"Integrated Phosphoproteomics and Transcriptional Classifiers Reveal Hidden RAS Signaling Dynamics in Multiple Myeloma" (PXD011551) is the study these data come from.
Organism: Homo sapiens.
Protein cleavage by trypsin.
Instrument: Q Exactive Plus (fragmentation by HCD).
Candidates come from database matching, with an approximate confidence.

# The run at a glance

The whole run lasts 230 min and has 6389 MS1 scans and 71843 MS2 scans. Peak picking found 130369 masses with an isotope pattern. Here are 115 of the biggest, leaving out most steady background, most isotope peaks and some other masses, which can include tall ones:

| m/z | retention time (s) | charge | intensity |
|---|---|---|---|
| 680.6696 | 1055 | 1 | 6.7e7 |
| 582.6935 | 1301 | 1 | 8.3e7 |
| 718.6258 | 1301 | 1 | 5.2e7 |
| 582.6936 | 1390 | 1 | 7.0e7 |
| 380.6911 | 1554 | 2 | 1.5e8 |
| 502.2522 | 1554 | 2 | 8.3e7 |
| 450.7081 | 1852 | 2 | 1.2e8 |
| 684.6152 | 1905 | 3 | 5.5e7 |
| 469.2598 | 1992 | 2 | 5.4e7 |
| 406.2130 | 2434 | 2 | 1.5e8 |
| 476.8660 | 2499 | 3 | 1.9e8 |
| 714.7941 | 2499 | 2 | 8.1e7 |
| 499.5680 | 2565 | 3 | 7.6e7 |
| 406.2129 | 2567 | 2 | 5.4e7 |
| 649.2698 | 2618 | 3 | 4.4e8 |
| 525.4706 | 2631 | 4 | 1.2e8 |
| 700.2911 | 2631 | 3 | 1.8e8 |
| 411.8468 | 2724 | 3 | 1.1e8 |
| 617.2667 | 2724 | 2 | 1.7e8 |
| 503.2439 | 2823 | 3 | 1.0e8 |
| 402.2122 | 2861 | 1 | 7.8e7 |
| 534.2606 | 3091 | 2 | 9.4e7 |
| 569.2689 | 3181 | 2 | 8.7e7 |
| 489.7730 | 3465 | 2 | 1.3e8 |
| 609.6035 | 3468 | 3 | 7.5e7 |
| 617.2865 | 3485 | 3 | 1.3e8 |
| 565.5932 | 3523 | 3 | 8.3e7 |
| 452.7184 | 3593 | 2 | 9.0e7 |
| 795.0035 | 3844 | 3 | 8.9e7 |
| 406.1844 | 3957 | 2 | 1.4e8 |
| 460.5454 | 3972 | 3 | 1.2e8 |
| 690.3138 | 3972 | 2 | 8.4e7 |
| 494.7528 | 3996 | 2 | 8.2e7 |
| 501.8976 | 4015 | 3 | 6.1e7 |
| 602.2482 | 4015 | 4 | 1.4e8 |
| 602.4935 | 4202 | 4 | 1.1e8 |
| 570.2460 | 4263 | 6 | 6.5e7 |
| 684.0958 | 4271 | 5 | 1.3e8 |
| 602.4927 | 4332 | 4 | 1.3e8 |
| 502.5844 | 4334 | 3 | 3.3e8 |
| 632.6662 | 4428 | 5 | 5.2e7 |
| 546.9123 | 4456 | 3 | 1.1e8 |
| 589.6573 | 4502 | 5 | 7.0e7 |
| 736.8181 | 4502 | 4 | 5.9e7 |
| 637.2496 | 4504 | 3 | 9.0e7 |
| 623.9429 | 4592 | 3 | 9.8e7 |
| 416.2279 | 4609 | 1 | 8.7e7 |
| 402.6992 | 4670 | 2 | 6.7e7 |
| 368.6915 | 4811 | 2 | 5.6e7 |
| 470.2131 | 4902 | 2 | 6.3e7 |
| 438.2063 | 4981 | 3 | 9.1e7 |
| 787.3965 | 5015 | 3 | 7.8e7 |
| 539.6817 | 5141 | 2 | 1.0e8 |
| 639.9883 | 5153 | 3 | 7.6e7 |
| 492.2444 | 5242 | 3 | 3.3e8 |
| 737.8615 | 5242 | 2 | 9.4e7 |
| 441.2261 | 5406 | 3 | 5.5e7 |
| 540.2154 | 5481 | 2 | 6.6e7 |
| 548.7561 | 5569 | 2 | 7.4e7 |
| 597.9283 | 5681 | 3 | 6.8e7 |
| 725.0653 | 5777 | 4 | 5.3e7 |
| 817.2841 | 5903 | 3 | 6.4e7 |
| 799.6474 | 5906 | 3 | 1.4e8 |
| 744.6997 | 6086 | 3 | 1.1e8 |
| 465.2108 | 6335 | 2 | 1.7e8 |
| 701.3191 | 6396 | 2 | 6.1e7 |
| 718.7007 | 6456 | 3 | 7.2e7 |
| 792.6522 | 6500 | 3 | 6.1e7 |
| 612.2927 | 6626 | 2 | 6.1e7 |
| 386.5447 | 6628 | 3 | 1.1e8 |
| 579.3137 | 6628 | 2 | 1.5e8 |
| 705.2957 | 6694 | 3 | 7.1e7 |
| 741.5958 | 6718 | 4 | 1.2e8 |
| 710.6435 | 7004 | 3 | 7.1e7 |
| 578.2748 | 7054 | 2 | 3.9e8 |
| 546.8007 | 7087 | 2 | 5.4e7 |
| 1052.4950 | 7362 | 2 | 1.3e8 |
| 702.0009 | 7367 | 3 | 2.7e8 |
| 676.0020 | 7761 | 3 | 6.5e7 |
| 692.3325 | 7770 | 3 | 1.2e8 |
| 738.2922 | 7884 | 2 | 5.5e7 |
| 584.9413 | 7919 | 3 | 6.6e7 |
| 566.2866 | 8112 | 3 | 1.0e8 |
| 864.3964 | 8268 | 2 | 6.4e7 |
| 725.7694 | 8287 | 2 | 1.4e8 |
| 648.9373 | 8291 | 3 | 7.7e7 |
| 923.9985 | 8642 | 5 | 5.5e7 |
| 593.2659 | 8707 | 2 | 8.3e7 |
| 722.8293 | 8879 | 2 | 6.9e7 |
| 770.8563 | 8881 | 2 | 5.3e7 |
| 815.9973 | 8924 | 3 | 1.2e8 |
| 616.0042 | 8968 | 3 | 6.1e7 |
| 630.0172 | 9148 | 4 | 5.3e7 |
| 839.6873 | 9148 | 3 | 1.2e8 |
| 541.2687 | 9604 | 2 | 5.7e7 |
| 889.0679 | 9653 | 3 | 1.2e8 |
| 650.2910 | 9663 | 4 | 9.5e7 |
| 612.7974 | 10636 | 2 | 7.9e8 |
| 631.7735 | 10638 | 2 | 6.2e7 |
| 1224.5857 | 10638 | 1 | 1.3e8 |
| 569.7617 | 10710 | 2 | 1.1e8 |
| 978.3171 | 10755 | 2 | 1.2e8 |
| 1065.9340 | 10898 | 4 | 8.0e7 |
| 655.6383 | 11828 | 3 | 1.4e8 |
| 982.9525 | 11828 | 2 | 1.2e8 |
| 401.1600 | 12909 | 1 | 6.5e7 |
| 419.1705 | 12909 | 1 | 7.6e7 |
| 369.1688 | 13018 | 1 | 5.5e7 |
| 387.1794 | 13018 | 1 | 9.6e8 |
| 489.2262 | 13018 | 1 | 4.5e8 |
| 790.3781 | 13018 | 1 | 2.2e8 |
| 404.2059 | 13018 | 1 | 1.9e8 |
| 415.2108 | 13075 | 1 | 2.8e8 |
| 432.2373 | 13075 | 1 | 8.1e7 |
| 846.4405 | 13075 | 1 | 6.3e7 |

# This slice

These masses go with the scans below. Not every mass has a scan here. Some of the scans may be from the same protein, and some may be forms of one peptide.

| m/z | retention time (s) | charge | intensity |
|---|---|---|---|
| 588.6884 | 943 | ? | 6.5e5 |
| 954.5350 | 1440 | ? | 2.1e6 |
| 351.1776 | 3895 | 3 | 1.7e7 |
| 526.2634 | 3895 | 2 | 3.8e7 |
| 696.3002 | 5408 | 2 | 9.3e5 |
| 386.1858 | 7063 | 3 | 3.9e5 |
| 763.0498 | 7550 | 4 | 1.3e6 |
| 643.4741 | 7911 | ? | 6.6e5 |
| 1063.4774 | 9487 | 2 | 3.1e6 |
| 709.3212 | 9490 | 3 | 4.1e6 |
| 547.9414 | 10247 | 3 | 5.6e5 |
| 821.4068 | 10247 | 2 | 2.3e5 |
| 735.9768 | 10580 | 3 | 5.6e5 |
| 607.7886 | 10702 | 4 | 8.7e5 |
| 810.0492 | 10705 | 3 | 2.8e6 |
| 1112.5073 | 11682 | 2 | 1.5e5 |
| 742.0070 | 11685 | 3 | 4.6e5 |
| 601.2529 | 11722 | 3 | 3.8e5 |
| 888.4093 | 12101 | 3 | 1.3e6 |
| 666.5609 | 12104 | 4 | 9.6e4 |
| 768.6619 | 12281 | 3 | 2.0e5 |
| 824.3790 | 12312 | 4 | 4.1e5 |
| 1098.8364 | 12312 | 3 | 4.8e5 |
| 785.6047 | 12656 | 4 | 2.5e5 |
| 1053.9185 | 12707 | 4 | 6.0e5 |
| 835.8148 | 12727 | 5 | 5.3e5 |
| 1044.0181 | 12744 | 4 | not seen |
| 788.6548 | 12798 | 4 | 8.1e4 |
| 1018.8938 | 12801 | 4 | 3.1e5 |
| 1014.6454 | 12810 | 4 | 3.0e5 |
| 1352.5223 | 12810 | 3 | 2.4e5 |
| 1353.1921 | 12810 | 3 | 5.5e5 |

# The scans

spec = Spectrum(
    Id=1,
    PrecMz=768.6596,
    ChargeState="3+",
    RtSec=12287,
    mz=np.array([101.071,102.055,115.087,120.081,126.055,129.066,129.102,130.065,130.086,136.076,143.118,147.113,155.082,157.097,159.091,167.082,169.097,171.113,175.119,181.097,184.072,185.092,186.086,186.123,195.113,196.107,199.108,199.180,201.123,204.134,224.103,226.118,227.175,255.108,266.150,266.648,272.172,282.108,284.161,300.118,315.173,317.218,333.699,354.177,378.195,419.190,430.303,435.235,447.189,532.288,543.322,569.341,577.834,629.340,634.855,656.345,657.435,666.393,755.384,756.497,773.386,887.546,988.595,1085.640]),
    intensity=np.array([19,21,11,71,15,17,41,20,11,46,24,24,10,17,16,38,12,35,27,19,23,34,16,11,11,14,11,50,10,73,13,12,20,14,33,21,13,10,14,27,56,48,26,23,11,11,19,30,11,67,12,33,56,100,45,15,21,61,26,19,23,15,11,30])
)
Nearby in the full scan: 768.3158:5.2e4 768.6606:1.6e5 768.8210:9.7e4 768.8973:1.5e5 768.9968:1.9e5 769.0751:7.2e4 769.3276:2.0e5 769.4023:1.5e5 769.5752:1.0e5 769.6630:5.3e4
Sequence: LLPSVWSES[Phospho]EDGAGS[Phospho]PPPYR
Confidence in the match: low
Close rivals: LLPSVWS[Phospho]ESEDGAGS[Phospho]PPPYR, very low; LLPS[Phospho]VWSESEDGAGS[Phospho]PPPYR, very low; LLPS[Phospho]VWSES[Phospho]EDGAGSPPPYR, very low
Too few site-determining ions to place the modification firmly.
Source protein: Methyl-CpG-binding domain protein 1 (MBD1, Q9UIS9), if the peptide is right
Fragment annotation (best match): 102.06: immonium E, 136.08: immonium Y, 159.09: immonium W, 175.12: y1, 186.09: internal GAG, 199.18: a2, 227.18: b2, 266.15: internal PSV-H2O, 266.65: y4^2, 284.16: internal PSV, 315.17: y5^2, 378.20: y7-H3PO4^2, 435.24: y3, 532.29: y4, 629.34: y5, 755.38: y7-H3PO4

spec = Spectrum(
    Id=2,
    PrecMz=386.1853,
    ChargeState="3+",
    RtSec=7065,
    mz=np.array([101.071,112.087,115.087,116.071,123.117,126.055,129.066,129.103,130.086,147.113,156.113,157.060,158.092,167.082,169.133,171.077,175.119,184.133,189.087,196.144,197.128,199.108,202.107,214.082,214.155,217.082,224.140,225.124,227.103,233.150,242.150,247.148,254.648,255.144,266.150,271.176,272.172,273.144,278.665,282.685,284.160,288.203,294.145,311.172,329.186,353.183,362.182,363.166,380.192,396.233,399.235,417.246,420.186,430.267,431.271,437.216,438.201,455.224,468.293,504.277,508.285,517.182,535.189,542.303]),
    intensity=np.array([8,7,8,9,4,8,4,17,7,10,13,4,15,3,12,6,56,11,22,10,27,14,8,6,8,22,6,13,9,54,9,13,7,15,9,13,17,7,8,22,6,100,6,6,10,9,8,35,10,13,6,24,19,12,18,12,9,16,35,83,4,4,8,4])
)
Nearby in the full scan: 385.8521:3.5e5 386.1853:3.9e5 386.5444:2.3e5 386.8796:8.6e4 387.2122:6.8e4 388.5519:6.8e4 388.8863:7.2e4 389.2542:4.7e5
Sequence: QLSS[Phospho]GVSEIR at M+1
Confidence in the match: low
Close rivals: QLS[Phospho]SGVSEIR at M+1, low
Too few site-determining ions to place the modification firmly.
Source protein: Heat shock protein beta-1 (HSPB1, P04792)
Fragment annotation (best match): 101.07: a1, 112.09: immonium R-NH3, 158.09: y1-NH3, 175.12: y1, 214.16: a2, 224.14: b2-H2O, 225.12: b2-NH3, 242.15: b2, 271.18: y2-NH3, 288.20: y2, 311.17: b3-H2O, 329.19: b3, 399.24: y3-H2O, 417.25: y3, 455.22: b5-H3PO4, 504.28: y4, 535.19: b5-H2O

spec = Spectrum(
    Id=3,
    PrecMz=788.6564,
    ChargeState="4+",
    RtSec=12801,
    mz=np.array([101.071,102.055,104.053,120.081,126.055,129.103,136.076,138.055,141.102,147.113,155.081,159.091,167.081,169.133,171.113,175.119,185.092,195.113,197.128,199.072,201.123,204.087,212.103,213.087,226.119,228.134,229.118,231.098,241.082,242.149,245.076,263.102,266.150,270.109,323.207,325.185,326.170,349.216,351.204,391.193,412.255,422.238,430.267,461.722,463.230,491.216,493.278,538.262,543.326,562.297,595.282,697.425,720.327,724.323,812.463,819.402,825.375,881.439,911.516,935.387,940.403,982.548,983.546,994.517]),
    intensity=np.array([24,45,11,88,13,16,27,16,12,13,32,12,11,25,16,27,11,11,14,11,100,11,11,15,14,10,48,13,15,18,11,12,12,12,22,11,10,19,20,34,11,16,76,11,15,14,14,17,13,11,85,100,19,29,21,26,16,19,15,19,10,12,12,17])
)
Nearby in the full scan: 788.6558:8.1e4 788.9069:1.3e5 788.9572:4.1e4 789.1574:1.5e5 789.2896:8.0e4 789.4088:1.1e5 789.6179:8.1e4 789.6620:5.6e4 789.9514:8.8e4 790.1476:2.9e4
Sequence: EGASS[Phospho]PVQVPGPVAASTEALLQAVDPGLPSVK
Confidence in the match: medium
Close rivals: EGAS[Phospho]SPVQVPGPVAASTEALLQAVDPGLPSVK, very low
Too few site-determining ions to place the modification firmly.
Source protein: a variant or close relative of Methyl-CpG-binding domain protein 1 (MBD1, Q9UIS9)
Fragment annotation (best match): 101.07: immonium Q, 102.06: a1, 129.10: y1-H2O, 147.11: y1, 242.15: internal VAA, 270.11: internal DPG, 325.19: internal PVQ, 349.22: y7^2, 351.20: internal VPGP, 412.26: y4-H2O, 422.24: internal PGPVA, 430.27: y4, 493.28: internal PGPVAA, 697.43: y7, 911.52: y9, 935.39: b9, 982.55: y10, 983.55: y20^2

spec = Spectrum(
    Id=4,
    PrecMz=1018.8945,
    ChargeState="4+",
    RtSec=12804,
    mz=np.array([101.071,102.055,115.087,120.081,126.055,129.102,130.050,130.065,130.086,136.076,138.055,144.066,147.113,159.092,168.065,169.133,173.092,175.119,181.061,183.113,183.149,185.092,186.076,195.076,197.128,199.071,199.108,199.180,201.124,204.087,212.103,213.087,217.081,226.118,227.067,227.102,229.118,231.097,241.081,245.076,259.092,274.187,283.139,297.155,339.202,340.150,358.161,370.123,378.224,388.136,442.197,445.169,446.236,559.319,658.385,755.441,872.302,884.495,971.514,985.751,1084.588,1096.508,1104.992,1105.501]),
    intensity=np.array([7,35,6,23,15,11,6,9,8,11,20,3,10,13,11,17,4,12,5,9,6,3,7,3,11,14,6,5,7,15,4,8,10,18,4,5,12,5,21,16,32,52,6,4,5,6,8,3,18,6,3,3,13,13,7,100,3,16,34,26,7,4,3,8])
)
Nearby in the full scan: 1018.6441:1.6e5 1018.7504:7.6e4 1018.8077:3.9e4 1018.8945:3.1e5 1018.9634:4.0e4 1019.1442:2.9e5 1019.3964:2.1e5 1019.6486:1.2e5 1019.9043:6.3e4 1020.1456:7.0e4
Sequence: GATM[Oxidation]NEDS[Phospho]NEEEEES[Phospho]ENDWEEVEELSEPVLGDVR at M+1
Confidence in the match: low
Close rivals: GAT[Phospho]M[Oxidation]NEDSNEEEEES[Phospho]ENDWEEVEELSEPVLGDVR at M+1, very low; GAT[Phospho]M[Oxidation]NEDS[Phospho]NEEEEESENDWEEVEELSEPVLGDVR at M+1, very low
Too few site-determining ions to place the modification firmly.
Source protein: DNA repair protein complementing XP-C cells (XPC, Q01831), if the peptide is right
Fragment annotation (best match): 101.07: a2, 102.06: immonium E, 159.09: immonium W, 175.12: y1, 212.10: b3-H2O, 274.19: y2, 340.15: internal EEV-H2O, 358.16: internal EEV, 370.12: internal EEE-H2O, 378.22: y7^2, 388.14: internal EEE, 445.17: internal WEE, 446.24: y4, 559.32: y5, 658.39: y6, 755.44: y7, 971.51: y9, 1084.59: y10

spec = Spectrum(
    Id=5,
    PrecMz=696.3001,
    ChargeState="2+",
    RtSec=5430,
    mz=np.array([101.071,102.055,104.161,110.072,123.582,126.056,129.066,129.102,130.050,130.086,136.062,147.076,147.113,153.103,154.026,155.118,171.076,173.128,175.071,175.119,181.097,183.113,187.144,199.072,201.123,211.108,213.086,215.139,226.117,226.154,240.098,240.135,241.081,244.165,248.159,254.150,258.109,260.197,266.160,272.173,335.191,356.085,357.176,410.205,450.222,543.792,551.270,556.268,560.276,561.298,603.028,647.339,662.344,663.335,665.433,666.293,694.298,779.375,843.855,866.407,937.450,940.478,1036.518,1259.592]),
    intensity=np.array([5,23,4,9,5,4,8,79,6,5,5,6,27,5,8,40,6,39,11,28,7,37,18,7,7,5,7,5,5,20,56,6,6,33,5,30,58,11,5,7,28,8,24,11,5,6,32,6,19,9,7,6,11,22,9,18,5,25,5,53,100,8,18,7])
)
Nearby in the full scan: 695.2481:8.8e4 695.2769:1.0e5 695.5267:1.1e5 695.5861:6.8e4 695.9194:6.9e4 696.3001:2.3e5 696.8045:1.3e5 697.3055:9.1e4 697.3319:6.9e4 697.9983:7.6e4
Sequence: SST[Phospho]VASLDTDSTK
Confidence in the match: fairly high
Close rivals: S[Phospho]STVASLDTDSTK, very low; SS[Phospho]TVASLDTDSTK, very low
Too few site-determining ions to place the modification firmly.
Source protein: Integrin beta-1-binding protein 1 (ITGB1BP1, O14713)
Fragment annotation (best match): 129.10: y1-H2O, 130.09: y1-NH3, 147.08: a2, 147.11: y1, 173.13: internal SL-CO, 175.07: b2, 183.11: internal SL-H2O, 201.12: internal SL, 248.16: y2, 258.11: b3-H3PO4, 335.19: y3, 356.09: b3, 357.18: b4-H3PO4, 450.22: y4, 551.27: y5, 560.28: y11-H3PO4^2, 666.29: y6, 779.38: y7, 866.41: y8, 937.45: y9, 1036.52: y10

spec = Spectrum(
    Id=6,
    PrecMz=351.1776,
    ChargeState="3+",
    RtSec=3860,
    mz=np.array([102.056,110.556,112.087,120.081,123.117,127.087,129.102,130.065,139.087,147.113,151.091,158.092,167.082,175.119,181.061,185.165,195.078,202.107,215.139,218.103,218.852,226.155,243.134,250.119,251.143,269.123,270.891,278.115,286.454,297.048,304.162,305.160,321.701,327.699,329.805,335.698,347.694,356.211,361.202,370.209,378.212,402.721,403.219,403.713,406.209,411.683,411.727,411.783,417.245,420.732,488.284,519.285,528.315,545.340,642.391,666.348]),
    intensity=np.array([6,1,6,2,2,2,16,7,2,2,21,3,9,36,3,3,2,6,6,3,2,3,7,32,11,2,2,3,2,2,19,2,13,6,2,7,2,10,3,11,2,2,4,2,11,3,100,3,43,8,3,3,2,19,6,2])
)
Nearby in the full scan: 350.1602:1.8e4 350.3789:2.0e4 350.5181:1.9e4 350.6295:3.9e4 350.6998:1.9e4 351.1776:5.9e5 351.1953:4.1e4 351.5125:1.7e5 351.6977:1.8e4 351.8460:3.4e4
Sequence: IES[Phospho]PKLER
Confidence in the match: high
Source protein: Heat shock protein 105 kDa (HSPH1, Q92598)
Fragment annotation: 102.06: immonium E, 112.09: immonium R-NH3, 158.09: y1-NH3, 175.12: y1, 215.14: a2, 243.13: b2, 304.16: y2, 321.70: y5^2, 356.21: y6-H3PO4^2, 417.25: y3, 420.73: y7-H3PO4^2, 528.32: y4-NH3, 545.34: y4, 642.39: y5

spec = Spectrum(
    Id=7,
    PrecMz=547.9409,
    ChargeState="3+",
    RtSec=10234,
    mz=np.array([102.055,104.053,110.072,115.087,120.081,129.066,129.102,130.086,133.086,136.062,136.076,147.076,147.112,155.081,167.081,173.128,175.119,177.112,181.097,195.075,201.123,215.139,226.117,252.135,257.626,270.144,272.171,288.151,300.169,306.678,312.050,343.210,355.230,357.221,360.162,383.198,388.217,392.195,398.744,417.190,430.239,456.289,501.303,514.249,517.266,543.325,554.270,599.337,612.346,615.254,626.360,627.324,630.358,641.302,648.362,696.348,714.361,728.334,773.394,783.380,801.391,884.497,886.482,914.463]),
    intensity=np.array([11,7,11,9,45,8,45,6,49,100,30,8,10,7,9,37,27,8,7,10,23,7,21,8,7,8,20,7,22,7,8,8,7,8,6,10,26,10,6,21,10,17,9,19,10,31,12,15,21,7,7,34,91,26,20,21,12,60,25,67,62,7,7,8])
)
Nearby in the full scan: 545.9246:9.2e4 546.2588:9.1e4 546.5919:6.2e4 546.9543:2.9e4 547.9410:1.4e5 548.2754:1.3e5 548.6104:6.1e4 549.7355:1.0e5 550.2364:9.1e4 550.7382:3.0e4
Sequence: MREPLSSISSVRS[Phospho]I
Confidence in the match: high
Source protein: Sphingosine 1-phosphate receptor 4 (S1PR4, O95977)
Fragment annotation: 102.06: immonium E, 104.05: immonium M, 201.12: y2-H3PO4, 257.63: b4^2, 272.17: y5-H3PO4^2, 288.15: b2, 343.21: internal SVR, 357.22: y3-H3PO4, 392.20: b7-H2O^2, 417.19: b3, 430.24: internal SSVR, 456.29: y4-H3PO4, 514.25: b4, 543.33: y5-H3PO4, 554.27: y4, 599.34: a5, 627.32: b5, 630.36: y6-H3PO4, 641.30: y5, 696.35: b6-H2O, 714.36: b6, 728.33: y6, 773.39: a7, 783.38: b7-H2O, 801.39: b7, 886.48: a8, 914.46: b8

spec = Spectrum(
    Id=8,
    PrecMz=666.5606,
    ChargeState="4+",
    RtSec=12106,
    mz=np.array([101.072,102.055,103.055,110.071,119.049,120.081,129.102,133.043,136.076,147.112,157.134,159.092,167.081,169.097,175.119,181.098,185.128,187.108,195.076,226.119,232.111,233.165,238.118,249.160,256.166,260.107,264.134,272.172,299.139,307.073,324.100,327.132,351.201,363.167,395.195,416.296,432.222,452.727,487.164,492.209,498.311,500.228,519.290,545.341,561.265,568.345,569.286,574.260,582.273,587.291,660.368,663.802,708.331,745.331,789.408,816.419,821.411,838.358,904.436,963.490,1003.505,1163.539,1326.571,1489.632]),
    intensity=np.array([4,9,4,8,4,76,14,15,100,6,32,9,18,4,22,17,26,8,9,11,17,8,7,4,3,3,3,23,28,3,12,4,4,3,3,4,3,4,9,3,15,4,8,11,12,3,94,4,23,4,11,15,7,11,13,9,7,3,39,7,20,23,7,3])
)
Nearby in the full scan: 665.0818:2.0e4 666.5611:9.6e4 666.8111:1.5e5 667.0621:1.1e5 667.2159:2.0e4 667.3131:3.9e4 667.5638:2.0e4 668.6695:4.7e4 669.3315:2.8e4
Sequence: ALAPS[Phospho]PPAEFIYYC[Carbamidomethyl]VDEDELKR
Confidence in the match: high
Source protein: a variant or close relative of Methyl-CpG-binding domain protein 1 (MBD1, Q9UIS9)
Fragment annotation: 102.06: immonium E, 120.08: immonium F, 133.04: immonium C(cam), 136.08: immonium Y, 157.13: a2, 169.10: internal AP, 175.12: y1, 185.13: b2, 232.11: internal C[Carbamidomethyl]V-CO, 256.17: b3, 260.11: internal C[Carbamidomethyl]V, 299.14: internal YY-CO, 324.10: internal YC[Carbamidomethyl], 327.13: internal YY, 395.20: internal PPAE, 416.30: y3, 452.73: y7^2, 487.16: internal YYC[Carbamidomethyl], 519.29: b6-H3PO4, 545.34: y4, 582.27: y9^2, 660.37: y5, 663.80: y10^2, 745.33: y11^2, 789.41: y6, 816.42: b9-H3PO4, 904.44: y7, 963.49: b10-H3PO4, 1003.51: y8, 1163.54: y9

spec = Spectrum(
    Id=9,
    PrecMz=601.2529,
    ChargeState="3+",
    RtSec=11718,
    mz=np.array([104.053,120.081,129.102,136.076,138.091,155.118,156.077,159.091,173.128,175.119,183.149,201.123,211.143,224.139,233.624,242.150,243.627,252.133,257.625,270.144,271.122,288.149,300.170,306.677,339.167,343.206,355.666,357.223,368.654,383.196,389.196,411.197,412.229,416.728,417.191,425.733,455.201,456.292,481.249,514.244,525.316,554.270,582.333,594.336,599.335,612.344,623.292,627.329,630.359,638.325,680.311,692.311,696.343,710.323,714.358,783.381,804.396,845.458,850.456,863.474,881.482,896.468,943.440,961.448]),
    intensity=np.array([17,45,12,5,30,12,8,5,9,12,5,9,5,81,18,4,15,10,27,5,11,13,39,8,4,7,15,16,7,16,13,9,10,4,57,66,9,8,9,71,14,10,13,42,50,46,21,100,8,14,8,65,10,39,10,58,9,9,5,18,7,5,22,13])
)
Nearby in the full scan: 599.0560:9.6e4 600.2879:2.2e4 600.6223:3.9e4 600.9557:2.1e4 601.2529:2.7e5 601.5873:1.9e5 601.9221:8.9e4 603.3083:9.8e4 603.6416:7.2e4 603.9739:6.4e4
Relative to scan 7, the neutral mass is about 159.94 Da heavier. The peaks in common include that scan's b2, b3, b4, b4^2, b5, b6 and y4.
Sequence: MREPLSS[Phospho]ISS[Phospho]VRS[Phospho]I
Confidence in the match: medium
Close rivals: MREPLSS[Phospho]IS[Phospho]SVRS[Phospho]I, very low; MREPLS[Phospho]SISS[Phospho]VRS[Phospho]I, very low
Too few site-determining ions to place the modification firmly.
Source protein: Sphingosine 1-phosphate receptor 4 (S1PR4, O95977)
Fragment annotation (best match): 104.05: immonium M, 201.12: y2-H3PO4, 257.63: b4^2, 271.12: b2-NH3, 288.15: b2, 355.67: y6-H3PO4^2, 357.22: y3-H3PO4, 389.20: a3, 417.19: b3, 455.20: y3, 456.29: y4-H3PO4, 514.24: b4, 554.27: y4, 599.34: a5, 623.29: y5-H3PO4, 627.33: b5, 696.34: b6-H2O, 710.32: y6-H3PO4, 714.36: b6, 783.38: b7-H3PO4, 896.47: b8-H3PO4

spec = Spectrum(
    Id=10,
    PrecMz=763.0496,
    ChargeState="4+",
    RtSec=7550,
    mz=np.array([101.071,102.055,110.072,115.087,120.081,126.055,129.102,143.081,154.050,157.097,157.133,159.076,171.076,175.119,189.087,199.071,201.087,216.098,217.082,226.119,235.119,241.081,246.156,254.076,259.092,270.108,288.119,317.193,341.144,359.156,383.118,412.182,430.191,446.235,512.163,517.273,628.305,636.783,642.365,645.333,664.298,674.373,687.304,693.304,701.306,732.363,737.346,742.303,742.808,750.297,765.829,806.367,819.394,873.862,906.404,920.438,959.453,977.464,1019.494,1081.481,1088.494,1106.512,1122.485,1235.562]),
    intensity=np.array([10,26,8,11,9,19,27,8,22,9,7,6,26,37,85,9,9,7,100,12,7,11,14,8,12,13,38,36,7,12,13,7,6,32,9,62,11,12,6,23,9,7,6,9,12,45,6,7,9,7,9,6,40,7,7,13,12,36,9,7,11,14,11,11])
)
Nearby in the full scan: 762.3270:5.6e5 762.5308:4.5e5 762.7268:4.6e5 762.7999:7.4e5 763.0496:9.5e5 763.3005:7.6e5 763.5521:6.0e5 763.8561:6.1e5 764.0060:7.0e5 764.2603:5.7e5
Sequence: SEAAAPHTDAGGGLS[Phospho]S[Phospho]DEEEGTSSQAEAAR at M+1
Confidence in the match: medium
Close rivals: SEAAAPHT[Phospho]DAGGGLS[Phospho]SDEEEGTSSQAEAAR at M+1, very low; SEAAAPHT[Phospho]DAGGGLSS[Phospho]DEEEGTSSQAEAAR at M+1, very low
Too few site-determining ions to place the modification firmly.
Source protein: DNA repair protein complementing XP-C cells (XPC, Q01831)
Fragment annotation (best match): 101.07: immonium Q, 102.06: immonium E, 110.07: immonium H, 115.09: internal AA-CO, 143.08: internal AA, 159.08: internal GT, 175.12: y1, 189.09: a2, 199.07: b2-H2O, 201.09: internal EA, 216.10: internal SQ, 217.08: b2, 235.12: internal PH, 241.08: internal EE-H2O, 246.16: y2, 259.09: internal EE, 270.11: b3-H2O, 288.12: b3, 317.19: y3, 341.14: b4-H2O, 359.16: b4, 412.18: b5-H2O, 430.19: b5, 446.24: y4, 517.27: y5, 628.31: y6-NH3, 645.33: y6, 664.30: b7, 732.36: y7, 819.39: y8, 920.44: y9, 959.45: y10-H2O, 977.46: y10, 1088.49: y11-H2O, 1106.51: y11, 1122.49: b13, 1235.56: b14

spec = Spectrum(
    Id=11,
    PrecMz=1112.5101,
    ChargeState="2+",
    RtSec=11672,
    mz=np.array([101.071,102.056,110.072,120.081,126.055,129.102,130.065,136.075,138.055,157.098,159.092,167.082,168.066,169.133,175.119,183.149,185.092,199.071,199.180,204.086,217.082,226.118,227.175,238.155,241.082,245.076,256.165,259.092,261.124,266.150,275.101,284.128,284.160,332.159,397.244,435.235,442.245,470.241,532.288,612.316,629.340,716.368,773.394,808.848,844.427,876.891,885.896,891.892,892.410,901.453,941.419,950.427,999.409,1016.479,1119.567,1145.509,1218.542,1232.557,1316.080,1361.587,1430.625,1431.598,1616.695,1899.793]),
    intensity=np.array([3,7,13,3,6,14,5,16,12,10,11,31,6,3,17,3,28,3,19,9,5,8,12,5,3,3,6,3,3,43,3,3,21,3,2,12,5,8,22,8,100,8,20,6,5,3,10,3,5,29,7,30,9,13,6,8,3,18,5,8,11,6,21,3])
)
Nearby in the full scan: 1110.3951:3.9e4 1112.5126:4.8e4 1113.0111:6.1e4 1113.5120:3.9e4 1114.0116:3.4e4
Sequence: LLPSVWS[Phospho]ESEDGAGSPPPYR
Confidence in the match: fairly high
Source protein: Methyl-CpG-binding domain protein 1 (MBD1, Q9UIS9)
Fragment annotation: 102.06: immonium E, 136.08: immonium Y, 157.10: internal PS-CO, 159.09: immonium W, 167.08: internal PS-H2O, 175.12: y1, 185.09: internal PS, 199.07: internal ES-H2O, 199.18: a2, 217.08: internal ES, 227.18: b2, 245.08: internal ED, 261.12: internal PY, 266.15: internal PSV-H2O, 284.16: internal PSV, 397.24: internal LPSV, 435.24: y3, 470.24: internal PSVW, 532.29: y4, 612.32: y5-NH3, 629.34: y5, 716.37: y6, 773.39: y7, 808.85: y15-H3PO4^2, 844.43: y8, 901.45: y9, 950.43: y18-H3PO4^2, 999.41: y18^2, 1016.48: y10, 1145.51: y11, 1232.56: y12, 1361.59: y13, 1430.63: y14-H3PO4, 1616.70: y15-H3PO4

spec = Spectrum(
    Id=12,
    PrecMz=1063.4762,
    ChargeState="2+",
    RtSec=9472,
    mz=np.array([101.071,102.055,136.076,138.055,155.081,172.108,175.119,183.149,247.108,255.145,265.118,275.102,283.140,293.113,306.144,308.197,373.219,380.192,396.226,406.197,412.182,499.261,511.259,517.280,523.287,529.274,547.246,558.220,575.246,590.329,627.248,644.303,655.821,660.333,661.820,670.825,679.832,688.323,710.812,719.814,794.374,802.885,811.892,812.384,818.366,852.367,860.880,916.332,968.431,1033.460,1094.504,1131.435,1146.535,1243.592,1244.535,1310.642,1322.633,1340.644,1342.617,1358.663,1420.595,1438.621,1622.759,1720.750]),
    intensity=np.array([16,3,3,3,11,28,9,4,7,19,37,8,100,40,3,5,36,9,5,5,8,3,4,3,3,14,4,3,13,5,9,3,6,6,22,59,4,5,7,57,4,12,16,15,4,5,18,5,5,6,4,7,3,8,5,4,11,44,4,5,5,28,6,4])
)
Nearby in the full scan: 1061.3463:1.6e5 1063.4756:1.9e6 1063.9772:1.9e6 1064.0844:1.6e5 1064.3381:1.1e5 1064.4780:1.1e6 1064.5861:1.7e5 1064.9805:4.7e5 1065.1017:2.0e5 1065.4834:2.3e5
Sequence: EYIPGQPPLSQSSDSS[Phospho]PTR
Confidence in the match: fairly high
Close rivals: EYIPGQPPLSQSSDS[Phospho]SPTR, very low
Too few site-determining ions to place the modification firmly.
Source protein: Bifunctional glutamate/proline--tRNA ligase (EPRS1, P07814)
Fragment annotation (best match): 101.07: immonium Q, 102.06: a1, 136.08: immonium Y, 155.08: internal PG, 175.12: y1, 265.12: a2, 275.10: b2-H2O, 283.14: internal PGQ, 293.11: b2, 308.20: internal PPL, 373.22: y3, 380.19: internal PGQP, 396.23: internal IPGQ, 406.20: b3, 523.29: internal PPLSQ, 529.27: y5-H3PO4, 590.33: internal PGQPPL, 627.25: y5, 644.30: y6-H3PO4, 660.33: a6, 670.83: y13-H3PO4^2, 688.32: b6, 710.81: y13-H2O^2, 719.81: y13^2, 811.89: y16-H3PO4^2, 818.37: y8-H3PO4, 852.37: y16-NH3^2, 860.88: y16^2, 916.33: y8, 1033.46: y10-H3PO4, 1131.44: y10, 1146.54: y11-H3PO4, 1243.59: y12-H3PO4, 1340.64: y13-H3PO4, 1438.62: y13, 1720.75: y16

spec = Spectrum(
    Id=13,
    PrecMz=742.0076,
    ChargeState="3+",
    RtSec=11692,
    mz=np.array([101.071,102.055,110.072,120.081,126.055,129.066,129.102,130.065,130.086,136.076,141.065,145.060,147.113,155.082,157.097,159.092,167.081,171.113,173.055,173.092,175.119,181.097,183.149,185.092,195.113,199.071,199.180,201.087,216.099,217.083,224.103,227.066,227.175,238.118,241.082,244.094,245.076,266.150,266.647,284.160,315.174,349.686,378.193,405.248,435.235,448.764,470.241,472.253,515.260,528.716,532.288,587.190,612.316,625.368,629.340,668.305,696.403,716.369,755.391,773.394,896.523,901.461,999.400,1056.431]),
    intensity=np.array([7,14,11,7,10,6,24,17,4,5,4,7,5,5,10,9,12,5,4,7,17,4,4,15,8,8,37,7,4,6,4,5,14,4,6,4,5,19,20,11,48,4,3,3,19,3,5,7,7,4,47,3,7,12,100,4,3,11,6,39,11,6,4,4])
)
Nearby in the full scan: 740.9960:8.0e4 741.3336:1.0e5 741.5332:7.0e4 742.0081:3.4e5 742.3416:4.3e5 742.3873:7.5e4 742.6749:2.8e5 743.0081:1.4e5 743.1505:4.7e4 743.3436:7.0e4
The same neutral mass as scan 11, in a different charge state and at about the same time. A modification may sit on another residue here, which would move the fragments between the two sites. Shared peaks include that scan's b2, y1, y3, y4, y5, y6, y7 and y9.
Sequence: LLPSVWSES[Phospho]EDGAGSPPPYR
Confidence in the match: low
Close rivals: LLPSVWS[Phospho]ESEDGAGSPPPYR, very low
Too few site-determining ions to place the modification firmly.
Source protein: Methyl-CpG-binding domain protein 1 (MBD1, Q9UIS9)
Fragment annotation (best match): 101.07: internal GA-CO, 102.06: immonium E, 129.07: internal GA, 136.08: immonium Y, 145.06: internal GS, 157.10: internal PS-CO, 159.09: immonium W, 167.08: internal PS-H2O, 173.06: internal DG, 175.12: y1, 185.09: internal PS, 195.11: internal PP, 199.07: internal SE-H2O, 199.18: a2, 216.10: internal AGS, 217.08: internal SE, 227.07: internal ED-H2O, 227.18: b2, 244.09: internal DGA, 245.08: internal ED, 266.15: internal PSV-H2O, 266.65: y4^2, 284.16: internal PSV, 315.17: y5^2, 349.69: y6-H2O^2, 378.19: y7-H2O^2, 435.24: y3, 470.24: internal PSVW, 515.26: y4-NH3, 532.29: y4, 612.32: y5-NH3, 629.34: y5, 696.40: b6, 716.37: y6, 773.39: y7, 901.46: y9

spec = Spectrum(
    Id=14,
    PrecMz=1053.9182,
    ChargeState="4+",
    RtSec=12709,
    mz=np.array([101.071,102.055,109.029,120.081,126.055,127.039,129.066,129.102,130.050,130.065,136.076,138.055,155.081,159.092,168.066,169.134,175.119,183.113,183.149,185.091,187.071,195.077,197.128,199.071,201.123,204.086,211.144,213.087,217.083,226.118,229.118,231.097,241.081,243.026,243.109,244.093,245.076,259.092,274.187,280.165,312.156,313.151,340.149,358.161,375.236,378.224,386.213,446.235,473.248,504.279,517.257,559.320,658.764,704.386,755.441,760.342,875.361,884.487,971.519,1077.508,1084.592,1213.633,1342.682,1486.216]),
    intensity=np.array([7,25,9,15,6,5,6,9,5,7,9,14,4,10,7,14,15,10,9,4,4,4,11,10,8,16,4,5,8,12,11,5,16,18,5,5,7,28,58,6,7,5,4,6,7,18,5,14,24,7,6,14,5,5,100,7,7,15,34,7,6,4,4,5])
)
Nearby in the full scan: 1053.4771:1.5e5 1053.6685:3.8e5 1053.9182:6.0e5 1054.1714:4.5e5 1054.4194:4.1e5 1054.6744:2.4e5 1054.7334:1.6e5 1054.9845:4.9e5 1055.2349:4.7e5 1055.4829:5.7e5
Sequence: RGATMNEDS[Phospho]NEEEEES[Phospho]ENDWEEVEELSEPVLGDVR at M+1
Confidence in the match: medium
Close rivals: RGATMNEDS[Phospho]NEEEEES[Phospho]EN[Deamidated]DWEEVEELSEPVLGDVR, very low
Deamidation and a 13C precursor both add about 1 Da.
Source protein: DNA repair protein complementing XP-C cells (XPC, Q01831)
Fragment annotation (best match): 101.07: internal GA-CO, 102.06: immonium E, 129.07: internal GA, 159.09: immonium W, 169.13: internal PV-CO, 175.12: y1, 183.11: internal LS-H2O, 197.13: internal PV, 199.07: internal SE-H2O, 201.12: internal LS, 217.08: internal SE, 229.12: internal EV, 231.10: internal EE-CO, 241.08: internal EE-H2O, 244.09: internal NE, 245.08: internal ED, 259.09: internal EE, 274.19: y2, 280.17: y5^2, 340.15: internal EEV-H2O, 358.16: internal EEV, 378.22: y7^2, 386.21: b4, 446.24: y4, 517.26: b5, 559.32: y5, 658.76: b12-H3PO4^2, 755.44: y7, 760.34: b7, 875.36: b8, 884.49: y8, 971.52: y9, 1084.59: y10, 1213.63: y11, 1342.68: y12

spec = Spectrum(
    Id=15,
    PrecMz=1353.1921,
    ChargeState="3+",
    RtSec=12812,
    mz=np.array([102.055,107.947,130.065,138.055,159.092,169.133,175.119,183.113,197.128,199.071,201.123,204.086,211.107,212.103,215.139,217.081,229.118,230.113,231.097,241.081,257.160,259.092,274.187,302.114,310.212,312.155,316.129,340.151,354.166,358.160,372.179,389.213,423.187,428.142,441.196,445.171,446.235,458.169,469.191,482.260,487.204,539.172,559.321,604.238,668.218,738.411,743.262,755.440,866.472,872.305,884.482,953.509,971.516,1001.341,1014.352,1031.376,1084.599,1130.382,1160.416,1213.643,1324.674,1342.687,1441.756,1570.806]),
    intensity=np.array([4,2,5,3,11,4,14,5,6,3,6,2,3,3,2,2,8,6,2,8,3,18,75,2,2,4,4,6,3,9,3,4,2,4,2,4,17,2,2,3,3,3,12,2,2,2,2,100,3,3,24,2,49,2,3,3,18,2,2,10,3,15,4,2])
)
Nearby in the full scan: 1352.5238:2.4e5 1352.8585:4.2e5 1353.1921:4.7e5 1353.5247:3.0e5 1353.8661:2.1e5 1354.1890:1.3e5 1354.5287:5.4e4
Sequence: GATMNEDS[Phospho]NEEEEES[Phospho]ENDWEEVEELSEPVLGDVR at M+2
Confidence in the match: fairly high
Source protein: DNA repair protein complementing XP-C cells (XPC, Q01831)
Fragment annotation: 102.06: immonium E, 159.09: immonium W, 169.13: internal PV-CO, 175.12: y1, 183.11: internal LS-H2O, 197.13: internal PV, 199.07: internal SE-H2O, 201.12: internal LS, 211.11: internal EV-H2O, 212.10: b3-H2O, 217.08: internal SE, 229.12: internal EV, 230.11: b3, 231.10: internal EE-CO, 241.08: internal EE-H2O, 257.16: y2-NH3, 259.09: internal EE, 274.19: y2, 302.11: internal DW, 310.21: internal PVL, 316.13: internal WE, 340.15: internal EEV-H2O, 354.17: internal EEL-H2O, 358.16: internal EEV, 372.18: internal EEL, 389.21: y3, 445.17: internal WEE, 446.24: y4, 458.17: b5-NH3, 482.26: internal PVLGD, 487.20: internal EEVE, 559.32: y5, 604.24: b6, 738.41: y7-NH3, 755.44: y7, 866.47: y8-H2O, 884.48: y8, 953.51: y9-H2O, 971.52: y9, 1031.38: b10-H3PO4, 1084.60: y10, 1160.42: b11-H3PO4, 1213.64: y11, 1324.67: y12-H2O, 1342.69: y12, 1441.76: y13, 1570.81: y14

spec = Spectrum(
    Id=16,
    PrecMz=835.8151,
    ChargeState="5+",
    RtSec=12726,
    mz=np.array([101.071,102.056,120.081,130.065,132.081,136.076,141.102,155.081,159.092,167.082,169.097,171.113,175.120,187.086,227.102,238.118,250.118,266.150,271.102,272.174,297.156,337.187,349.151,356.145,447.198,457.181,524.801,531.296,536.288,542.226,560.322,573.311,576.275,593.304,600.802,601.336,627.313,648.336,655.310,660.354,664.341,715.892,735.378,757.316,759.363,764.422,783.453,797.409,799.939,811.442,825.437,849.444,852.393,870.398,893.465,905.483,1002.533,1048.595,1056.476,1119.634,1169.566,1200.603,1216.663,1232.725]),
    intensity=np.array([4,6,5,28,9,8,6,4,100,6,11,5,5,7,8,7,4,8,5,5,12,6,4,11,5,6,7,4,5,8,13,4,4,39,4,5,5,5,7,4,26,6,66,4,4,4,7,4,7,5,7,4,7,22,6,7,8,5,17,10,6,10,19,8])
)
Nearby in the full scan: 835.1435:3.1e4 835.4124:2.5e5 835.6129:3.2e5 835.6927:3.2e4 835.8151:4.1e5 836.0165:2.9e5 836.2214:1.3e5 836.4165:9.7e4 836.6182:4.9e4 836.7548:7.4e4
Sequence: LPEEWSQWLGGSSWPGYVRPLPPAAIES[Phospho]PAVAAPAYSR at M+2
Confidence in the match: fairly high
Source protein: Heat shock protein beta-1 (HSPB1, P04792)
Fragment annotation: 101.07: immonium Q, 102.06: immonium E, 136.08: immonium Y, 141.10: internal PA-CO, 155.08: internal PG, 159.09: immonium W, 169.10: internal PA, 171.11: internal LG, 175.12: y1, 227.10: internal PE, 266.15: internal PPA, 297.16: y5^2, 337.19: internal PPAA, 356.15: internal PEE, 536.29: y11-H3PO4^2, 542.23: internal PEEW, 573.31: internal PGYVR, 576.28: y5-NH3, 593.30: y5, 600.80: y12-H3PO4^2, 627.31: a5, 655.31: b5, 664.34: y6, 735.38: y7, 757.32: internal PEEWSQ, 825.44: y17-H3PO4^2, 852.39: b7-H2O, 870.40: b7, 905.48: y9, 1002.53: y10, 1056.48: b8, 1169.57: b9, 1200.60: y12-H3PO4, 1216.66: y24-H3PO4^2

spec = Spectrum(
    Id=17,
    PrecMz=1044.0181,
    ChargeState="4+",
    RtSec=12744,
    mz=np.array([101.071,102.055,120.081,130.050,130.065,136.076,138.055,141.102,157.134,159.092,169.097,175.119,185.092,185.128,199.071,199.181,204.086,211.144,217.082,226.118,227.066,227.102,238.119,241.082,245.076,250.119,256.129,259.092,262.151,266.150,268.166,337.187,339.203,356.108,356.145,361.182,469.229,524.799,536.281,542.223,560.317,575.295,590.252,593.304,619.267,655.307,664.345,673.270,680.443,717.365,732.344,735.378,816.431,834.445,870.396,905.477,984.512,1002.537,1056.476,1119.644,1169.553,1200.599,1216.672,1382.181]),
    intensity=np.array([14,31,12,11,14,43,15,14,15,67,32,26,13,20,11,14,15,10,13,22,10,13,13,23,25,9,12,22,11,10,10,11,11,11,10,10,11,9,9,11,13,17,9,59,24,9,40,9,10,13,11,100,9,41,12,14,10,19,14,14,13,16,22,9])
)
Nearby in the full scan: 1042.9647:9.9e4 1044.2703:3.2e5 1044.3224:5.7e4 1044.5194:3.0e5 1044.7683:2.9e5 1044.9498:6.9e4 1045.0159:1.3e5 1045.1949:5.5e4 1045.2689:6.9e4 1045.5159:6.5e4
Sequence: LPEEWSQWLGGSSWPGYVRPLPPAAIES[Phospho]PAVAAPAYSR
Confidence in the match: fairly high
Source protein: Heat shock protein beta-1 (HSPB1, P04792)
Fragment annotation: 101.07: immonium Q, 102.06: immonium E, 136.08: immonium Y, 141.10: internal PA-CO, 157.13: internal AI-CO, 159.09: immonium W, 169.10: internal PA, 175.12: y1, 185.13: internal AI, 211.14: b2, 227.10: internal PE, 241.08: internal EE-H2O, 259.09: internal EE, 262.15: y2, 266.15: internal PPA, 268.17: internal PAV, 337.19: internal PPAA, 339.20: internal PAVA, 356.15: internal PEE, 469.23: b4, 536.28: y11-H3PO4^2, 542.22: internal PEEW, 575.30: y5-H2O, 593.30: y5, 655.31: b5, 664.35: y6, 717.37: y7-H2O, 735.38: y7, 816.43: y8-H2O, 834.45: y8, 870.40: b7, 905.48: y9, 1002.54: y10, 1056.48: b8, 1169.55: b9, 1200.60: y12-H3PO4

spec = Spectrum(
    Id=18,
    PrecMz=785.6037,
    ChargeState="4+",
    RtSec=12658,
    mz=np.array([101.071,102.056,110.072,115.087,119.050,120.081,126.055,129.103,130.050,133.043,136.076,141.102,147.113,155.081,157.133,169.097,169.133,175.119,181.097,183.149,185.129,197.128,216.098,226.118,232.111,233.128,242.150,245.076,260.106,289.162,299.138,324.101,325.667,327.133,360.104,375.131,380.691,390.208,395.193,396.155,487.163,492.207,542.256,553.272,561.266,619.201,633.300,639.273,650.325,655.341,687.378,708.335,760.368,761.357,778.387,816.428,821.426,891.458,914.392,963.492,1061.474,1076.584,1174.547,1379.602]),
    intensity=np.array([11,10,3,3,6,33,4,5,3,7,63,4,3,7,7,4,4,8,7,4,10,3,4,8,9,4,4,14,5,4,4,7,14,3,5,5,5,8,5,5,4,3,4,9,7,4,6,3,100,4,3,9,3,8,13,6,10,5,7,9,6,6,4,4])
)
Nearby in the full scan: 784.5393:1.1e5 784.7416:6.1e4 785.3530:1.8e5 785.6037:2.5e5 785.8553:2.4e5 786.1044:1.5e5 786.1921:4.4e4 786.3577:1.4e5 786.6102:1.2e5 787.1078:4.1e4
Sequence: ALAPS[Phospho]PPAEFIYYC[Carbamidomethyl]VDEDELQPYTNR at M+1
Confidence in the match: high
Source protein: Methyl-CpG-binding domain protein 1 (MBD1, Q9UIS9)
Fragment annotation: 101.07: immonium Q, 102.06: immonium E, 120.08: immonium F, 133.04: immonium C(cam), 136.08: immonium Y, 141.10: internal AP-CO, 157.13: a2, 169.10: internal AP, 175.12: y1, 185.13: b2, 216.10: internal TN, 226.12: internal QP, 232.11: internal C[Carbamidomethyl]V-CO, 242.15: internal LQ, 245.08: internal DE, 260.11: internal C[Carbamidomethyl]V, 289.16: y2, 299.14: internal YY-CO, 324.10: internal YC[Carbamidomethyl], 325.67: y5^2, 327.13: internal YY, 360.10: internal DED, 375.13: internal C[Carbamidomethyl]VD, 380.69: y6-H2O^2, 390.21: y3, 395.19: internal PPAE, 487.16: internal YYC[Carbamidomethyl], 542.26: internal PPAEF, 553.27: y4, 633.30: y5-NH3, 650.33: y5, 655.34: internal PPAEFI, 687.38: b8-H3PO4, 760.37: y6-H2O, 761.36: y6-NH3, 778.39: y6, 816.43: b9-H3PO4, 891.46: y7, 914.39: b9, 963.49: b10-H3PO4, 1061.47: b10, 1076.58: b11-H3PO4, 1174.55: b11, 1379.60: y11

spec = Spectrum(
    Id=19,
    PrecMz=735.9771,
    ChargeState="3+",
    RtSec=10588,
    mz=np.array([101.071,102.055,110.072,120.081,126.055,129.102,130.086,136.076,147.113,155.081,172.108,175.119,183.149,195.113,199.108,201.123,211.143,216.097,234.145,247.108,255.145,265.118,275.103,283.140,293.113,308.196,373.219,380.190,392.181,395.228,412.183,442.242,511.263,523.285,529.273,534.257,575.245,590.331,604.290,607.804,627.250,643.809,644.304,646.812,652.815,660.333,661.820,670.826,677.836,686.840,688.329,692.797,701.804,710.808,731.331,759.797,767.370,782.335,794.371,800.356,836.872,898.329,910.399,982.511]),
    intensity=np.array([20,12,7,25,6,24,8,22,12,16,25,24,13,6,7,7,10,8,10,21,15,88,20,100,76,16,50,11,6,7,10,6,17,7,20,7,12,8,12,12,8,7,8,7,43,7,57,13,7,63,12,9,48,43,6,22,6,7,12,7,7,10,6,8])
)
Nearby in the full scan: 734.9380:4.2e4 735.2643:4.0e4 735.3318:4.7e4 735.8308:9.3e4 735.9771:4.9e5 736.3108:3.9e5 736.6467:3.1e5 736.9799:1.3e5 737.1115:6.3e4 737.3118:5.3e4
Compared with scan 12, this peptide measures about 79.97 Da heavier. Recurring here: scan 12's b2, b6, y1, y3 and y5. Shifted by that mass, divided by the ion's charge: scan 12's y13^2 to 759.80.
Sequence: EYIPGQPPLSQS[Phospho]SDSS[Phospho]PTR
Confidence in the match: medium
Close rivals: EYIPGQPPLS[Phospho]QSSDSS[Phospho]PTR, very low; EYIPGQPPLSQS[Phospho]SDS[Phospho]SPTR, very low
Too few site-determining ions to place the modification firmly.
Source protein: Bifunctional glutamate/proline--tRNA ligase (EPRS1, P07814)
Fragment annotation (best match): 101.07: immonium Q, 102.06: a1, 136.08: immonium Y, 175.12: y1, 265.12: a2, 275.10: b2-H2O, 283.14: internal PGQ, 293.11: b2, 308.20: internal PPL, 373.22: y3, 380.19: internal PGQP, 395.23: internal PPLS, 442.24: y4-H3PO4, 523.29: internal PPLSQ, 529.27: y5-H3PO4, 590.33: internal PGQPPL, 627.25: y5, 644.30: y6-H3PO4, 660.33: a6, 688.33: b6, 710.81: y13-H3PO4^2, 731.33: y7-H3PO4, 759.80: y13^2, 767.37: b7-H2O, 898.33: y8-H3PO4

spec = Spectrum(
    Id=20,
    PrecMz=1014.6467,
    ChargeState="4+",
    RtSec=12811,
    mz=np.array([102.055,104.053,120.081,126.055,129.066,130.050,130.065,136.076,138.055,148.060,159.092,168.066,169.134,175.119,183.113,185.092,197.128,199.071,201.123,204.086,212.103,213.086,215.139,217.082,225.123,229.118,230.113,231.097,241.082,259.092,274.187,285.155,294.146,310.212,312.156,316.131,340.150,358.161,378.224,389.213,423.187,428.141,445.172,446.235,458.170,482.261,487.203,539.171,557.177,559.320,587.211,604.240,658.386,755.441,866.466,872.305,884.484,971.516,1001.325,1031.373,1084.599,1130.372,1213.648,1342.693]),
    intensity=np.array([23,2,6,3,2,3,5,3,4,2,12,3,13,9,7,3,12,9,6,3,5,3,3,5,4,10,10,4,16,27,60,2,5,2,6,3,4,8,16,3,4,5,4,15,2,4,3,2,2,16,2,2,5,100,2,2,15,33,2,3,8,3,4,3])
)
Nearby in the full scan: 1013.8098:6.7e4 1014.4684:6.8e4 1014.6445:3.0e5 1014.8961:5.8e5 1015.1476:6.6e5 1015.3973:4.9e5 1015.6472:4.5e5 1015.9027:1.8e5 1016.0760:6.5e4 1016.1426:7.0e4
Sequence: GATMNEDS[Phospho]NEEEEES[Phospho]ENDWEEVEELSEPVLGDVR
Confidence in the match: fairly high
Source protein: DNA repair protein complementing XP-C cells (XPC, Q01831)
Fragment annotation: 102.06: immonium E, 104.05: immonium M, 129.07: b2, 159.09: immonium W, 169.13: internal PV-CO, 175.12: y1, 183.11: internal LS-H2O, 197.13: internal PV, 199.07: internal SE-H2O, 201.12: internal LS, 212.10: b3-H2O, 217.08: internal SE, 229.12: internal EV, 230.11: b3, 231.10: internal EE-CO, 241.08: internal EE-H2O, 259.09: internal EE, 274.19: y2, 310.21: internal PVL, 316.13: internal WE, 340.15: internal EEV-H2O, 358.16: internal EEV, 378.22: y7^2, 389.21: y3, 445.17: internal WEE, 446.24: y4, 458.17: b5-NH3, 482.26: internal PVLGD, 487.20: internal EEVE, 559.32: y5, 587.21: b6-NH3, 604.24: b6, 658.39: y6, 755.44: y7, 866.47: y8-H2O, 884.48: y8, 971.52: y9, 1031.37: b10-H3PO4, 1084.60: y10, 1213.65: y11, 1342.69: y12

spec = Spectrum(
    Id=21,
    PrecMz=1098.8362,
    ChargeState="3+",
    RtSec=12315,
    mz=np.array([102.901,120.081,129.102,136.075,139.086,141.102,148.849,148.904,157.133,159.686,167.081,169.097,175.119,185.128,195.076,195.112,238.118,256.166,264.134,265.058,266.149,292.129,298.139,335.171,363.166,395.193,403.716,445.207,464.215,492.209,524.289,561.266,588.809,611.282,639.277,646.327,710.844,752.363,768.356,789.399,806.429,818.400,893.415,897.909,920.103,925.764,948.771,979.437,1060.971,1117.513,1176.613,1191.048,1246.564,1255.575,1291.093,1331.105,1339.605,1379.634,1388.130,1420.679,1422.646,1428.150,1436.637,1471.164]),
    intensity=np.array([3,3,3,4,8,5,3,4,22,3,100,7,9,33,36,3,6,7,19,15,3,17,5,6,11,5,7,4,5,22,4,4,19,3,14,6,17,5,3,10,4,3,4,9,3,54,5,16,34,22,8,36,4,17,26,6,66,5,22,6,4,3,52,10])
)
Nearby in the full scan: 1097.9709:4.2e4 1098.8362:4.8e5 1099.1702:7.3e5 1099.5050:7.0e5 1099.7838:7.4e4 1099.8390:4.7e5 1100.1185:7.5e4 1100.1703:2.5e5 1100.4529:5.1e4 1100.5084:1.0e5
Sequence: ALAPS[Phospho]PPAEFIYYC[Carbamidomethyl]VDEDELQPYTNRR
Confidence in the match: high
Source protein: Methyl-CpG-binding domain protein 1 (MBD1, Q9UIS9)
Fragment annotation: 120.08: immonium F, 136.08: immonium Y, 141.10: internal AP-CO, 157.13: a2, 169.10: internal AP, 175.12: y1, 185.13: b2, 195.11: internal PP, 256.17: b3, 265.06: internal PS[Phospho], 266.15: internal PPA, 298.14: internal PAE, 395.19: internal PPAE, 403.72: y6^2, 445.21: internal PAEF, 524.29: y8^2, 588.81: y9^2, 646.33: y10^2, 710.84: y11^2, 768.36: y12^2, 789.40: y6-NH3, 806.43: y6, 897.91: y14^2, 979.44: y15^2, 1060.97: y16^2, 1117.51: y17^2, 1176.61: y9, 1191.05: y18^2, 1246.56: y19-H2O^2, 1255.58: y19^2, 1291.09: y20^2, 1331.11: y21-NH3^2, 1339.61: y21^2, 1379.63: y22-NH3^2, 1388.13: y22^2, 1420.68: y11, 1422.65: y23-H3PO4^2, 1471.16: y24-H3PO4^2

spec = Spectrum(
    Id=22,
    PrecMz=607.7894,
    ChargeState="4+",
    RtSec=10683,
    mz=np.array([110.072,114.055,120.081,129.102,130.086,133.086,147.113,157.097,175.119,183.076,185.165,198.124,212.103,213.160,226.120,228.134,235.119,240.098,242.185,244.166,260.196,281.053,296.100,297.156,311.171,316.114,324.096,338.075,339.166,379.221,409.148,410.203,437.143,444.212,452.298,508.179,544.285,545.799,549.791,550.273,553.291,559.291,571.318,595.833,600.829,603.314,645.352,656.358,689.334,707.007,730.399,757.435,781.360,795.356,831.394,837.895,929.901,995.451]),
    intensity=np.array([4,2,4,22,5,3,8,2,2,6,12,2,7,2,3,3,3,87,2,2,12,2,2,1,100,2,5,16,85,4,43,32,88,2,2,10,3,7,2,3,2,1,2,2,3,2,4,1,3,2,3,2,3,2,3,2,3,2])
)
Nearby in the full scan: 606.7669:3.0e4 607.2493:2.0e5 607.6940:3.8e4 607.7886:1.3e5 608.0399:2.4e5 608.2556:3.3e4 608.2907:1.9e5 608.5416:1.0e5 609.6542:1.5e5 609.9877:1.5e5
Sequence: VIKDEALS[Phospho]DGDDLRDFPSDLK
Confidence in the match: fairly high
Source protein: DNA repair protein complementing XP-C cells (XPC, Q01831)
Fragment annotation: 120.08: immonium F, 129.10: y1-H2O, 130.09: y1-NH3, 147.11: y1, 185.17: a2, 213.16: b2, 242.19: y2-H2O, 260.20: y2, 545.80: y9^2, 603.31: y10^2, 656.36: b6, 689.33: y12^2, 781.36: y14-H3PO4^2, 795.36: b14-H2O^2, 837.90: y15-H3PO4^2, 995.45: y18-H3PO4^2

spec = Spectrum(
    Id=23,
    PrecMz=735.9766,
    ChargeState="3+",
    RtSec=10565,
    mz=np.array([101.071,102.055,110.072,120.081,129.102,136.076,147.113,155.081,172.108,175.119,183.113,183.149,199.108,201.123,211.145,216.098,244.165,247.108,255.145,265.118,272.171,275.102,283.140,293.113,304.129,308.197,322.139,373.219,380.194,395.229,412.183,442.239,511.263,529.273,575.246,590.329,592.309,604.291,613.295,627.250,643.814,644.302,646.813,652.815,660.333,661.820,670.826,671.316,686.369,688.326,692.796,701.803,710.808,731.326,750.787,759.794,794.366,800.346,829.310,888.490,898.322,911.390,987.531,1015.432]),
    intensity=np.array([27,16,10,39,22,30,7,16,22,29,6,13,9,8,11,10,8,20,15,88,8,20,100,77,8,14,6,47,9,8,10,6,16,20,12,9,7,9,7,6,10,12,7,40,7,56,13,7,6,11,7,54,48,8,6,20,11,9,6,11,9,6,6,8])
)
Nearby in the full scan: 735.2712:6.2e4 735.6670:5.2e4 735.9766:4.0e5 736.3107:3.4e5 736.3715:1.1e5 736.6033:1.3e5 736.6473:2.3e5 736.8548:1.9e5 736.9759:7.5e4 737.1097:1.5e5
Against scan 12, this peptide measures about 79.97 Da heavier. Recurring here: scan 12's b2, b6, y1, y3 and y5. Moved by the same mass, divided by the ion's charge: scan 12's y13^2 to 759.79.
Sequence: EYIPGQPPLSQS[Phospho]SDSS[Phospho]PTR
Confidence in the match: medium
Close rivals: EYIPGQPPLS[Phospho]QSSDSS[Phospho]PTR, very low
Too few site-determining ions to place the modification firmly.
Source protein: Bifunctional glutamate/proline--tRNA ligase (EPRS1, P07814)
Fragment annotation (best match): 101.07: immonium Q, 102.06: a1, 136.08: immonium Y, 175.12: y1, 265.12: a2, 275.10: b2-H2O, 283.14: internal PGQ, 293.11: b2, 308.20: internal PPL, 373.22: y3, 380.19: internal PGQP, 395.23: internal PPLS, 442.24: y4-H3PO4, 529.27: y5-H3PO4, 590.33: internal PGQPPL, 627.25: y5, 644.30: y6-H3PO4, 660.33: a6, 688.33: b6, 710.81: y13-H3PO4^2, 731.33: y7-H3PO4, 750.79: y13-H2O^2, 759.79: y13^2, 829.31: y7, 898.32: y8-H3PO4

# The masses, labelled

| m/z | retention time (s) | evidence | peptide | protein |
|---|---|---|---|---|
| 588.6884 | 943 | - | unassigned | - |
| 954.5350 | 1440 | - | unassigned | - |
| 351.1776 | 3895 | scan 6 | IES[Phospho]PKLER | HSPH1 |
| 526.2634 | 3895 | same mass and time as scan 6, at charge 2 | IES[Phospho]PKLER | HSPH1 |
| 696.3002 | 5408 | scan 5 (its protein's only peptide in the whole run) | SST[Phospho]VASLDTDSTK (site uncertain) | ITGB1BP1 (rests on one peptide) |
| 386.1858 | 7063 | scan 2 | QLSS[Phospho]GVSEIR at M+1 (site uncertain) | HSPB1 |
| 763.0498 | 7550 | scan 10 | SEAAAPHTDAGGGLS[Phospho]S[Phospho]DEEEGTSSQAEAAR at M+1 (site uncertain) | XPC |
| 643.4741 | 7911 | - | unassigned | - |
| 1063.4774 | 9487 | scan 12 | EYIPGQPPLSQSSDSS[Phospho]PTR (site uncertain) | EPRS1 |
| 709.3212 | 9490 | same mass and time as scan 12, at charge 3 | EYIPGQPPLSQSSDSS[Phospho]PTR (site uncertain) | EPRS1 |
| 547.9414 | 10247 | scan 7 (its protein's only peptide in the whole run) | MREPLSSISSVRS[Phospho]I | S1PR4 (rests on one peptide) |
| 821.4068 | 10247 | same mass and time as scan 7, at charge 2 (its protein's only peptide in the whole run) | MREPLSSISSVRS[Phospho]I | S1PR4 (rests on one peptide) |
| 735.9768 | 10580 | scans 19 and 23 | EYIPGQPPLSQS[Phospho]SDSS[Phospho]PTR (site uncertain) | EPRS1 |
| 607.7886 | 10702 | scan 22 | VIKDEALS[Phospho]DGDDLRDFPSDLK | XPC |
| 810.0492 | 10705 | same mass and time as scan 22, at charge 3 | VIKDEALS[Phospho]DGDDLRDFPSDLK | XPC |
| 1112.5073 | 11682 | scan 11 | LLPSVWS[Phospho]ESEDGAGSPPPYR | MBD1 |
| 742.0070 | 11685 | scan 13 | LLPSVWSES[Phospho]EDGAGSPPPYR (site uncertain) | MBD1 |
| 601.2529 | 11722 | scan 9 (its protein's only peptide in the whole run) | MREPLSS[Phospho]ISS[Phospho]VRS[Phospho]I (site uncertain) | S1PR4 (rests on one peptide) |
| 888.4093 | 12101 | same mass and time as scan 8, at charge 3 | ALAPS[Phospho]PPAEFIYYC[Carbamidomethyl]VDEDELKR | a variant or close relative of MBD1 |
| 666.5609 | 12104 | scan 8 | ALAPS[Phospho]PPAEFIYYC[Carbamidomethyl]VDEDELKR | a variant or close relative of MBD1 |
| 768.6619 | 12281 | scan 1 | LLPSVWSES[Phospho]EDGAGS[Phospho]PPPYR (only a guess) | MBD1, if the peptide is right |
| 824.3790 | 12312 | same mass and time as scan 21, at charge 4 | ALAPS[Phospho]PPAEFIYYC[Carbamidomethyl]VDEDELQPYTNRR | MBD1 |
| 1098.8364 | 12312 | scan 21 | ALAPS[Phospho]PPAEFIYYC[Carbamidomethyl]VDEDELQPYTNRR | MBD1 |
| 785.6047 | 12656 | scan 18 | ALAPS[Phospho]PPAEFIYYC[Carbamidomethyl]VDEDELQPYTNR at M+1 | MBD1 |
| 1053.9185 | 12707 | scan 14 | RGATMNEDS[Phospho]NEEEEES[Phospho]ENDWEEVEELSEPVLGDVR at M+1 (uncertain) | XPC |
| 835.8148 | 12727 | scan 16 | LPEEWSQWLGGSSWPGYVRPLPPAAIES[Phospho]PAVAAPAYSR at M+2 | HSPB1 |
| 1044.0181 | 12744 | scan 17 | LPEEWSQWLGGSSWPGYVRPLPPAAIES[Phospho]PAVAAPAYSR | HSPB1 |
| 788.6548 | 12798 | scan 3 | EGASS[Phospho]PVQVPGPVAASTEALLQAVDPGLPSVK (site uncertain) | a variant or close relative of MBD1 |
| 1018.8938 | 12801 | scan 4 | GATM[Oxidation]NEDS[Phospho]NEEEEES[Phospho]ENDWEEVEELSEPVLGDVR at M+1 (only a guess) | XPC, if the peptide is right |
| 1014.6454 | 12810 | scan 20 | GATMNEDS[Phospho]NEEEEES[Phospho]ENDWEEVEELSEPVLGDVR | XPC |
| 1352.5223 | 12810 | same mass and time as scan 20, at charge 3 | GATMNEDS[Phospho]NEEEEES[Phospho]ENDWEEVEELSEPVLGDVR | XPC |
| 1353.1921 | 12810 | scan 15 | GATMNEDS[Phospho]NEEEEES[Phospho]ENDWEEVEELSEPVLGDVR at M+2 | XPC |

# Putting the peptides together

- Scans 2, 16 and 17: 2 peptides of Heat shock protein beta-1 (HSPB1, P04792). These scans cover residues 38-75 and 80-89 of its 205 residues.
- Scans 3, 8, 11, 13, 18 and 21: 5 peptides of Methyl-CpG-binding domain protein 1 (MBD1, Q9UIS9) or of its close relatives. Scan 1 may belong here too.
- Scans 10, 14, 15, 20 and 22: 4 peptides of DNA repair protein complementing XP-C cells (XPC, Q01831). These scans cover residues 87-107, 114-148 and 869-898 of its 940 residues. Scan 4 may belong here too.